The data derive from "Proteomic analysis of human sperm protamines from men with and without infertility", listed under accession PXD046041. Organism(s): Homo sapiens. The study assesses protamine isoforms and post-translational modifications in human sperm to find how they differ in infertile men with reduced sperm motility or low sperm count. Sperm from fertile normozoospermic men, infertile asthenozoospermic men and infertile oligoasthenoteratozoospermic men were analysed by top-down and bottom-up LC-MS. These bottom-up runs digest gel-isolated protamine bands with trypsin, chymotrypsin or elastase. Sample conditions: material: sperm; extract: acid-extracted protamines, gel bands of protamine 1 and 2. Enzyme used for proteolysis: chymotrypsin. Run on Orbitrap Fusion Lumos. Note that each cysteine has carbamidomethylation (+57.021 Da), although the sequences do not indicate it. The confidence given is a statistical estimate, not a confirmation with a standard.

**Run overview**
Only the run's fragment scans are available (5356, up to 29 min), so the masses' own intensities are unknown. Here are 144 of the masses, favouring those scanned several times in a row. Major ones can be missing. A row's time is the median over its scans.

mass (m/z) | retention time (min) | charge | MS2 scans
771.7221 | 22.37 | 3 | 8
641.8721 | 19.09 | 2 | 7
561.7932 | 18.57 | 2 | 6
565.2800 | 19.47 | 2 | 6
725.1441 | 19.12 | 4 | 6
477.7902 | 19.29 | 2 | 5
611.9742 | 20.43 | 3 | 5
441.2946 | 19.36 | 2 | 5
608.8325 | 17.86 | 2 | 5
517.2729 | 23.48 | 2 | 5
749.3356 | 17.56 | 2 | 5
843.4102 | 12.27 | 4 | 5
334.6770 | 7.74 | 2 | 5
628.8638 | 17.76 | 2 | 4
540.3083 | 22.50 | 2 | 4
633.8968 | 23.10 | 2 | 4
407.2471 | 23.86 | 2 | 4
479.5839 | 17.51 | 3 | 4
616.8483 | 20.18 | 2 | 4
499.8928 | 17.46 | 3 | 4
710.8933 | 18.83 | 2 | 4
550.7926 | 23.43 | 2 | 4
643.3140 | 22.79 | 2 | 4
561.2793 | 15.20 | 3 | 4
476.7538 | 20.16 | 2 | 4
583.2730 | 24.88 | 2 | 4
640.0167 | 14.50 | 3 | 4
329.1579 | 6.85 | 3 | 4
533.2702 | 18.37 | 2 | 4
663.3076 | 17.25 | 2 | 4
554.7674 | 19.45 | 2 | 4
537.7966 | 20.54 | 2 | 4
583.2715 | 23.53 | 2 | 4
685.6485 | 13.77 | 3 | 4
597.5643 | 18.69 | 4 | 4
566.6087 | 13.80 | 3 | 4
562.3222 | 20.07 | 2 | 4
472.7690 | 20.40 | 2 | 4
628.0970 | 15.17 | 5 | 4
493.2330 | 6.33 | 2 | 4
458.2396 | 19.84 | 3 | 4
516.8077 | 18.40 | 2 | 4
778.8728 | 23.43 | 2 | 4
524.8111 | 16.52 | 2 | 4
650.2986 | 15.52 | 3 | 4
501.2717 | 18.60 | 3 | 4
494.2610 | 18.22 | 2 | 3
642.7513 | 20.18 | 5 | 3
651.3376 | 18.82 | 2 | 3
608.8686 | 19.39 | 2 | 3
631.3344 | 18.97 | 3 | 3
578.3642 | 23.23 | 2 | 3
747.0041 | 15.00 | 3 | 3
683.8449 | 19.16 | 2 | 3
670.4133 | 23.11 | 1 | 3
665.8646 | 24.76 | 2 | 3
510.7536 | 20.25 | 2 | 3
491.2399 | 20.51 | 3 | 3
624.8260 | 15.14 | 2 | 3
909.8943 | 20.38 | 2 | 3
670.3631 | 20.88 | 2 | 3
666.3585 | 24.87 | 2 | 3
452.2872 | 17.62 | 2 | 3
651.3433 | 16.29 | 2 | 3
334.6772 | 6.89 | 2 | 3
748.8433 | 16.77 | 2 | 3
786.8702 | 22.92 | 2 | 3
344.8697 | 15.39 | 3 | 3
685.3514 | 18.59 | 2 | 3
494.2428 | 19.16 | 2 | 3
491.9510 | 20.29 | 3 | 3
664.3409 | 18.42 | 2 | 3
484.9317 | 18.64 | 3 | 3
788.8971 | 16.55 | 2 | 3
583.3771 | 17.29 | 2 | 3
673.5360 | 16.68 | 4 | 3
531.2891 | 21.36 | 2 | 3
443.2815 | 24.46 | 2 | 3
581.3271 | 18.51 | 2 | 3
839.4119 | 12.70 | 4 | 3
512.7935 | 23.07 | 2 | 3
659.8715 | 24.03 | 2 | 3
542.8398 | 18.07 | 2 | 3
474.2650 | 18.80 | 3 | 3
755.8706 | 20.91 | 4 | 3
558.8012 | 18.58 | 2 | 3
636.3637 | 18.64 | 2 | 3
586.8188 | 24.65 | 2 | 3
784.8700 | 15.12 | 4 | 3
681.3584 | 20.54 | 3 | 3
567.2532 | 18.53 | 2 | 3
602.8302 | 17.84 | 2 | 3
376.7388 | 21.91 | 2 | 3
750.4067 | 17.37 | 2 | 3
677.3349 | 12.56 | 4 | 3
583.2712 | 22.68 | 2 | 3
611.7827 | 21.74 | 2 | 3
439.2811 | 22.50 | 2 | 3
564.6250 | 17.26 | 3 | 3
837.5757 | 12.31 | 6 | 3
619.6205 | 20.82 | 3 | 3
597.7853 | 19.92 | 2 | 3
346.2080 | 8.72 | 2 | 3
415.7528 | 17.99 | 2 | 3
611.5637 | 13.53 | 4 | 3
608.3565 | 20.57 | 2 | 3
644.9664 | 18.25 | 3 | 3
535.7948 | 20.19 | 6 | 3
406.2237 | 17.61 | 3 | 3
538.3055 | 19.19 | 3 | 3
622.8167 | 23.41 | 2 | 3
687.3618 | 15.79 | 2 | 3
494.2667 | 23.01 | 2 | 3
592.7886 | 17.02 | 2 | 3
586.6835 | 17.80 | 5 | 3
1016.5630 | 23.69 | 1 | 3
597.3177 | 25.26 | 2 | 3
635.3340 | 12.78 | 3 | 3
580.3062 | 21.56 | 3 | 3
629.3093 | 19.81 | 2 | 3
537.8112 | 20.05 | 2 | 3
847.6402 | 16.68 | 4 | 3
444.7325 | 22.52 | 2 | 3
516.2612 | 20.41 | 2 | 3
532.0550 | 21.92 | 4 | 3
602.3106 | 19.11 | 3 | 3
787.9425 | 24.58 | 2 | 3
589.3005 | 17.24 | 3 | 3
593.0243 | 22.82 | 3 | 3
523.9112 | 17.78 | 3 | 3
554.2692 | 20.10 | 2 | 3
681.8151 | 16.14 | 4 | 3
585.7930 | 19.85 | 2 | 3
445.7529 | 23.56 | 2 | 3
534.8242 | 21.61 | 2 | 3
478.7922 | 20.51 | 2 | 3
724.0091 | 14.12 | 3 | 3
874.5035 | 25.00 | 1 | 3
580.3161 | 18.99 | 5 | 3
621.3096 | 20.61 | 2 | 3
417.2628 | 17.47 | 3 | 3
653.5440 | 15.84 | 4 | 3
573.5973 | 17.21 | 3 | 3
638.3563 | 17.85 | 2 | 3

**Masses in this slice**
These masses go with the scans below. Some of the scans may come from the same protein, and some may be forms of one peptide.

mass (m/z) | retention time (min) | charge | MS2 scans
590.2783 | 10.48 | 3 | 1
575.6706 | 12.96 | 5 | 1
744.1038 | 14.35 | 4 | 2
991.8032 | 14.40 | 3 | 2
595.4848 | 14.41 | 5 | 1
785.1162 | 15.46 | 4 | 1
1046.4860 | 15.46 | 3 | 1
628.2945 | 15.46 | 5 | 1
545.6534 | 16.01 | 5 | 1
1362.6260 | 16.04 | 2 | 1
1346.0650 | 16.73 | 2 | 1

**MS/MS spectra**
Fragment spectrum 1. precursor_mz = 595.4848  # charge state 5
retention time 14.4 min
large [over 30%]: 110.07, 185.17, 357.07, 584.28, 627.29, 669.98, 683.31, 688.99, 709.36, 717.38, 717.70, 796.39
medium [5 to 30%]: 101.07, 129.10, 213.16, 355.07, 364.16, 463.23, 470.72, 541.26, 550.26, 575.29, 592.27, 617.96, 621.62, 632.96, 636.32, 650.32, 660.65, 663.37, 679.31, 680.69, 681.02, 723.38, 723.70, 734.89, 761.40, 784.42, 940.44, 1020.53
Candidate: RQQLHGQEQGHHGQEEQGLSPEHVEV
Probability correct: 0.90
What each peak is:
mz,ion
709.36,y6
796.39,y7
663.37,b5
650.32,b11(2+)
541.26,b14(3+)
584.28,b15(3+)
940.44,b16(2+)
627.29,b16(3+)
669.98,b17(3+)
688.99,b18(3+)
364.16,int(PEH)
463.23,int(PEHV)
592.27,int(PEHVE)
101.07,immonium Q
110.07,immonium H

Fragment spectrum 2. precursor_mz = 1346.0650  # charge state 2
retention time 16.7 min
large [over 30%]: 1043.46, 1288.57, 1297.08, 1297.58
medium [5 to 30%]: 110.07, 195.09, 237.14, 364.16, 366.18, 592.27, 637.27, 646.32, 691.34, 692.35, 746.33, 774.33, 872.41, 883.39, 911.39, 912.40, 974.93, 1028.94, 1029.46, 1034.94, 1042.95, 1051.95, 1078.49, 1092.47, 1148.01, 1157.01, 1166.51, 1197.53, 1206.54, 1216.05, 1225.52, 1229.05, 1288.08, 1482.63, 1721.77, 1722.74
Candidate: HGQEQGHHGQEEQGLS[Phospho]PEHVEVY
Probability correct: 0.99
What each peak is:
mz,ion
646.32,y5
872.41,y7
195.09,b2
637.27,b6
774.33,b7
911.39,b8
1225.52,b11
1482.63,b13
1042.95,b19-H3PO4(2+)
1092.47,b20-H3PO4(2+)
1157.01,b21-H3PO4(2+)
1206.54,b22-H3PO4(2+)
746.33,a7
883.39,a8
1297.08,parent-H3PO4(2+)
364.16,int(PEH)
366.18,int(EHV)
592.27,int(PEHVE)
110.07,immonium H
1043.46,b19-H3PO4(2+)+i
1297.58,parent-H3PO4(2+)+i

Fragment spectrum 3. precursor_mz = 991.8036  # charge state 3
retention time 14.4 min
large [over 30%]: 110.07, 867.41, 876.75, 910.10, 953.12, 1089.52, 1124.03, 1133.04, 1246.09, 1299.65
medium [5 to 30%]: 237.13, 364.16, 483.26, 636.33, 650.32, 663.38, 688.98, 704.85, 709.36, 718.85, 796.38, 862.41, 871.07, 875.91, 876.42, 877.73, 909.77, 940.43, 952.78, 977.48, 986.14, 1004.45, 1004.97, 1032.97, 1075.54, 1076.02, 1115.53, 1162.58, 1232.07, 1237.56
The same neutral mass as scan 1, at another charge and at about the same time. Recurring here: scan 1's b5, b11(2+), b16(2+), y6 and y7.
Candidate: RQQLHGQEQGHHGQEEQGLSPEHVEV
Probability correct: 0.90
What each peak is:
mz,ion
483.26,y4
709.36,y6
796.38,y7
663.38,b5
977.48,b8
1162.58,b10
1299.65,b11
650.32,b11(2+)
718.85,b12(2+)
875.91,b15(2+)
940.43,b16(2+)
1004.45,b17(2+)
1032.97,b18(2+)
1089.52,b19(2+)
1133.04,b20(2+)
1246.09,b22(2+)
867.41,b15-NH3(2+)
1124.03,b20-H2O(2+)
1237.56,b22-NH3(2+)
986.14,parent-NH3(3+)
237.13,int(HV)
364.16,int(PEH)
110.07,immonium H

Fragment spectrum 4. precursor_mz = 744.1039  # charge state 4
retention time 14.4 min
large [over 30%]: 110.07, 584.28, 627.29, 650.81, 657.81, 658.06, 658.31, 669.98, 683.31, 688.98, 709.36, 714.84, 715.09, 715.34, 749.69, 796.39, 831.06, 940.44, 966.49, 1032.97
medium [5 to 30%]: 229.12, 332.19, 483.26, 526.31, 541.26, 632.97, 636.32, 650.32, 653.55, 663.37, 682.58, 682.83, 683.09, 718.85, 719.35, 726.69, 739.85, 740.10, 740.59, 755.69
Same neutral mass as scan 1, in a different charge state and at about the same time. Shared peaks include that scan's b14(3+), b15(3+), b16(2+), b16(3+), b17(3+), b18(3+), y6 and y7.
Candidate: RQQLHGQEQGHHGQEEQGLSPEHVEV
Probability correct: 0.90
What each peak is:
mz,ion
483.26,y4
709.36,y6
796.39,y7
966.49,y9
526.31,b4
663.37,b5
332.19,b5(2+)
650.32,b11(2+)
718.85,b12(2+)
541.26,b14(3+)
584.28,b15(3+)
940.44,b16(2+)
627.29,b16(3+)
669.98,b17(3+)
1032.97,b18(2+)
688.98,b18(3+)
755.69,b20(3+)
831.06,b22(3+)
229.12,y2-H2O
739.85,parent-NH3(4+)
110.07,immonium H
719.35,b12(2+)+i
740.10,parent-NH3(4+)+i

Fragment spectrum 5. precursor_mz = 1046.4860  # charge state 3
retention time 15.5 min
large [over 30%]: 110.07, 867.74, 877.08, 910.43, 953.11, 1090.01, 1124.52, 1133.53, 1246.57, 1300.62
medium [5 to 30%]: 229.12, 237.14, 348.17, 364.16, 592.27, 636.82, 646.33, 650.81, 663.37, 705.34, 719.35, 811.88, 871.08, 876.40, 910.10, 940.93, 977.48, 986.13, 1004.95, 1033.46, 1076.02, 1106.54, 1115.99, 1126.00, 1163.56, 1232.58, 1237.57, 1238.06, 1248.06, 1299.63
Candidate: RQQLHGQEQ[Deamidated]GHHGQEEQGLSPEHVEVY
Probability correct: 0.60
Other possibilities: RQQLHGQ[Deamidated]EQGHHGQEEQGLSPEHVEVY (0.30)
What each peak is for the leading candidate:
mz,ion
646.33,y5
1238.06,y22(2+)
663.37,b5
1106.54,b9
1163.56,b10
1300.62,b11
650.81,b11(2+)
719.35,b12(2+)
811.88,b14(2+)
876.40,b15(2+)
940.93,b16(2+)
1004.95,b17(2+)
1033.46,b18(2+)
1090.01,b19(2+)
1133.53,b20(2+)
1246.57,b22(2+)
910.43,y16-H2O(2+)
1124.52,b20-H2O(2+)
1237.57,b22-H2O(2+)
229.12,int(VE)
237.14,int(HV)
364.16,int(PEH)
592.27,int(PEHVE)
110.07,immonium H

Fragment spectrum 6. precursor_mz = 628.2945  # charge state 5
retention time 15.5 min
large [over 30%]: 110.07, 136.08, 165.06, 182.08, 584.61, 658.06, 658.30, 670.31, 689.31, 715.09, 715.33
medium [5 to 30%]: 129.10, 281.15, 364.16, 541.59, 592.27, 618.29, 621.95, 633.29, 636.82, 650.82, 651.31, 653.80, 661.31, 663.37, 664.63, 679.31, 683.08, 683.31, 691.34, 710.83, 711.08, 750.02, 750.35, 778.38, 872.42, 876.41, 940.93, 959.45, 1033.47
Candidate: RQQLHGQEQ[Deamidated]GHHGQEEQGLSPEHVEVY
Probability correct: 0.40
Other possibilities: RQQLHGQ[Deamidated]EQGHHGQEEQGLSPEHVEVY (0.30); RQQLHGQEQGHHGQ[Deamidated]EEQGLSPEHVEVY (0.05); something else (0.25)
What each peak is for the leading candidate:
mz,ion
182.08,y1
281.15,y2
872.42,y7
959.45,y8
663.37,b5
650.82,b11(2+)
541.59,b14(3+)
876.41,b15(2+)
584.61,b15(3+)
940.93,b16(2+)
670.31,b17(3+)
1033.47,b18(2+)
689.31,b18(3+)
710.83,b12-NH3(2+)
364.16,int(PEH)
592.27,int(PEHVE)
691.34,int(PEHVEV)
110.07,immonium H
136.08,immonium Y

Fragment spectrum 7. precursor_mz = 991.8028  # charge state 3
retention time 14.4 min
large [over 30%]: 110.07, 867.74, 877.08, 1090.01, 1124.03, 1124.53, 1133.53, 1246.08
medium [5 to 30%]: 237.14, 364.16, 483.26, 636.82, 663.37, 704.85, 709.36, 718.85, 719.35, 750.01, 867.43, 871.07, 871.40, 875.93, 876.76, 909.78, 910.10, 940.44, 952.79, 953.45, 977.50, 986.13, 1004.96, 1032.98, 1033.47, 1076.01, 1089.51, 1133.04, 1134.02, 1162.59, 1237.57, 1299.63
Same neutral mass as scan 4, in a different charge state and at about the same time. The peaks in common include scan 4's b5, b12(2+), b16(2+), b18(2+), y4 and y6.
Candidate: RQQLHGQEQGHHGQEEQGLSPEHVEV
Probability correct: 0.90
What each peak is:
mz,ion
483.26,y4
709.36,y6
663.37,b5
977.50,b8
1162.59,b10
1299.63,b11
718.85,b12(2+)
875.93,b15(2+)
940.44,b16(2+)
1032.98,b18(2+)
1089.51,b19(2+)
1133.04,b20(2+)
1246.08,b22(2+)
1124.03,b20-H2O(2+)
1124.53,b20-NH3(2+)
1237.57,b22-NH3(2+)
986.13,parent-NH3(3+)
237.14,int(HV)
364.16,int(PEH)
110.07,immonium H
719.35,b12(2+)+i
1090.01,b19(2+)+i

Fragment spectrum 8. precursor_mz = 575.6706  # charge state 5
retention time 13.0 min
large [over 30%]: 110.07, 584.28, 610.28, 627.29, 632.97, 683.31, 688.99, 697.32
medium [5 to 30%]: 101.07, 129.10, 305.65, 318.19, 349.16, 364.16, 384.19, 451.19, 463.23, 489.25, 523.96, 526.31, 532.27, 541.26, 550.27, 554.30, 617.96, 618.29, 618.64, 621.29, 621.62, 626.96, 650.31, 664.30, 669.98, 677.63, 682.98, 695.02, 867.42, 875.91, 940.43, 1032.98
Relative to scan 4, this peptide measures about 99.07 Da lighter. Recurring here: scan 4's b4, b11(2+), b14(3+), b15(3+), b16(2+), b17(3+), b18(2+) and b18(3+). Shifted by that mass: that scan's y4 to 384.19 (y3 here), y6 to 610.28 (y5 here), y7 to 697.32 (y6 here), y9 to 867.42 (y8 here).
Candidate: RQQLHGQEQGHHGQEEQGLSPEHVE
Probability correct: 0.90
What each peak is:
mz,ion
384.19,y3
610.28,y5
305.65,y5(2+)
697.32,y6
349.16,y6(2+)
867.42,y8
627.29,y11(2+)
526.31,b4
489.25,b8(2+)
650.31,b11(2+)
541.26,b14(3+)
875.91,b15(2+)
584.28,b15(3+)
940.43,b16(2+)
669.98,b17(3+)
1032.98,b18(2+)
688.99,b18(3+)
364.16,int(PEH)
451.19,int(SPEH)
463.23,int(PEHV)
101.07,immonium Q
110.07,immonium H

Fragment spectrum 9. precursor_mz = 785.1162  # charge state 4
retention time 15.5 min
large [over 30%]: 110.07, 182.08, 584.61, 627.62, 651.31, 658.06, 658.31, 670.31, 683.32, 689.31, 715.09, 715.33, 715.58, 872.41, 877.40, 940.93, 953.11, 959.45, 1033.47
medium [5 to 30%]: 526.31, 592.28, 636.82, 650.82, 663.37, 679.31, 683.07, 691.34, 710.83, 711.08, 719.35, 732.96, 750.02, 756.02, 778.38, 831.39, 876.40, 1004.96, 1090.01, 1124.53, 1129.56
Candidate: RQQLHGQEQ[Deamidated]GHHGQEEQGLSPEHVEVY
Probability correct: 0.55
Other possibilities: RQQLHGQ[Deamidated]EQGHHGQEEQGLSPEHVEVY (0.40)
What each peak is for the leading candidate:
mz,ion
182.08,y1
872.41,y7
959.45,y8
1129.56,y10
526.31,b4
663.37,b5
650.82,b11(2+)
719.35,b12(2+)
876.40,b15(2+)
584.61,b15(3+)
940.93,b16(2+)
627.62,b16(3+)
1004.96,b17(2+)
670.31,b17(3+)
1033.47,b18(2+)
689.31,b18(3+)
1090.01,b19(2+)
756.02,b20(3+)
831.39,b22(3+)
953.11,b25(3+)
710.83,b12-NH3(2+)
1124.53,b20-H2O(2+)
592.28,int(PEHVE)
691.34,int(PEHVEV)
110.07,immonium H

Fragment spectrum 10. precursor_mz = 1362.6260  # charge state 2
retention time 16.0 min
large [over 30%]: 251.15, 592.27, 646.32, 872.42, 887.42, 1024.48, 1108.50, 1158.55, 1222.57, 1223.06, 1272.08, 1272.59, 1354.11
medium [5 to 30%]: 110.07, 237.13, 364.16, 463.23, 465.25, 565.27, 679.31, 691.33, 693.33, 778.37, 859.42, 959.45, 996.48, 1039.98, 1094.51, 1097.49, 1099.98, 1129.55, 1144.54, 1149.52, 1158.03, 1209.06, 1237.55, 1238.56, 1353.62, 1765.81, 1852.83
Candidate: LHGQEQGHHGQEEQGLSPEHVEVY
Probability correct: 0.99
What each peak is:
mz,ion
646.32,y5
872.42,y7
959.45,y8
1129.55,y10
1209.06,y21(2+)
1237.55,y22(2+)
251.15,b2
565.27,b5
693.33,b6
887.42,b8
1024.48,b9
1765.81,b16
1852.83,b17
1039.98,b19(2+)
1108.50,b20(2+)
1158.03,b21(2+)
1222.57,b22(2+)
1272.08,b23(2+)
1099.98,b20-NH3(2+)
1149.52,b21-NH3(2+)
859.42,a8
996.48,a9
1353.62,parent-H2O(2+)
1354.11,parent-NH3(2+)
237.13,int(HV)
364.16,int(PEH)
463.23,int(PEHV)
465.25,int(HVEV)
592.27,int(PEHVE)
110.07,immonium H
1158.55,b21(2+)+i
1223.06,b22(2+)+i
1272.59,b23(2+)+i

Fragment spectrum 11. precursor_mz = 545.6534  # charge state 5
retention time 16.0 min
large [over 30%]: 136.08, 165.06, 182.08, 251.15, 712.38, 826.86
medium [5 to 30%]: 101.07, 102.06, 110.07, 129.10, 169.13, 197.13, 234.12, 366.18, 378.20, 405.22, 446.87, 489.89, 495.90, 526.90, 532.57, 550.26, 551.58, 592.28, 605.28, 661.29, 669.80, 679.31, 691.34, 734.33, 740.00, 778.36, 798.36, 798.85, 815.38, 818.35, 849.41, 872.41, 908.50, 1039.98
The same neutral mass as scan 10, in a different charge state and at about the same time. The peaks in common include scan 10's b2, b19(2+) and y7.
Candidate: LHGQEQGHHGQEEQGLSPEHVEVY
Probability correct: 0.90
What each peak is:
mz,ion
182.08,y1
872.41,y7
251.15,b2
605.28,b11(2+)
669.80,b12(2+)
446.87,b12(3+)
734.33,b13(2+)
489.89,b13(3+)
798.36,b14(2+)
532.57,b14(3+)
826.86,b15(2+)
551.58,b15(3+)
1039.98,b19(2+)
815.38,b22(3+)
661.29,b12-NH3(2+)
818.35,b15-NH3(2+)
366.18,int(EHV)
592.28,int(PEHVE)
691.34,int(PEHVEV)
101.07,immonium Q
102.06,immonium E
110.07,immonium H
136.08,immonium Y
798.85,b14(2+)+i

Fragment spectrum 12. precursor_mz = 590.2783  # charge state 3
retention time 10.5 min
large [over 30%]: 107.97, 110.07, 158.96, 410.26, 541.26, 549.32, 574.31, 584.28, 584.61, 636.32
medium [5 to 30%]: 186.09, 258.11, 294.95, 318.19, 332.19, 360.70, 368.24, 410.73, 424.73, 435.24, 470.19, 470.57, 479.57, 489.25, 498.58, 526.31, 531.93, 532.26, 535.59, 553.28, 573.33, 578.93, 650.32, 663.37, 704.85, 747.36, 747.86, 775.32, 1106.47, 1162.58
Against scan 8, this peptide measures about 1105.50 Da lighter. The peaks in common include that scan's b4, b8(2+) and b11(2+).
Candidate: RQQLHGQEQGHHGQE
Probability correct: 0.99
What each peak is:
mz,ion
470.19,y4
1106.47,y10
526.31,b4
663.37,b5
332.19,b5(2+)
360.70,b6(2+)
424.73,b7(2+)
489.25,b8(2+)
553.28,b9(2+)
1162.58,b10
650.32,b11(2+)
747.36,b13(2+)
258.11,y2-H2O
775.32,y7-NH3
584.28,parent-H2O(3+)
584.61,parent-NH3(3+)
186.09,int(GQ)
110.07,immonium H
747.86,b13(2+)+i

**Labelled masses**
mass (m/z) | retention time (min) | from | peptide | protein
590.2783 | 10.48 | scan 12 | RQQLHGQEQGHHGQE | PRM2
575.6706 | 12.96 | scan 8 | RQQLHGQEQGHHGQEEQGLSPEHVE | PRM2
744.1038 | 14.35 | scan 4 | RQQLHGQEQGHHGQEEQGLSPEHVEV | PRM2
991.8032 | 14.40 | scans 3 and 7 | RQQLHGQEQGHHGQEEQGLSPEHVEV | PRM2
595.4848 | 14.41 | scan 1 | RQQLHGQEQGHHGQEEQGLSPEHVEV | PRM2
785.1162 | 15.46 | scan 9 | RQQLHGQEQ[Deamidated]GHHGQEEQGLSPEHVEVY (site uncertain) | PRM2
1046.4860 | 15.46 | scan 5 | RQQLHGQEQ[Deamidated]GHHGQEEQGLSPEHVEVY (site uncertain) | PRM2
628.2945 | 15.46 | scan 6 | RQQLHGQEQ[Deamidated]GHHGQEEQGLSPEHVEVY (only a guess) | PRM2, if the peptide is right
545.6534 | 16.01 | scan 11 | LHGQEQGHHGQEEQGLSPEHVEVY | PRM2
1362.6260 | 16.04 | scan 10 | LHGQEQGHHGQEEQGLSPEHVEVY | PRM2
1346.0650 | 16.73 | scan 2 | HGQEQGHHGQEEQGLS[Phospho]PEHVEVY | PRM2

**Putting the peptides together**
- Scans 1, 2, 3, 4, 5, 7, 8, 9, 10, 11 and 12: 6 peptides of Protamine-2 (PRM2, P04554). These scans cover residues 18-44 of its 102 residues. Scan 6 may belong here too.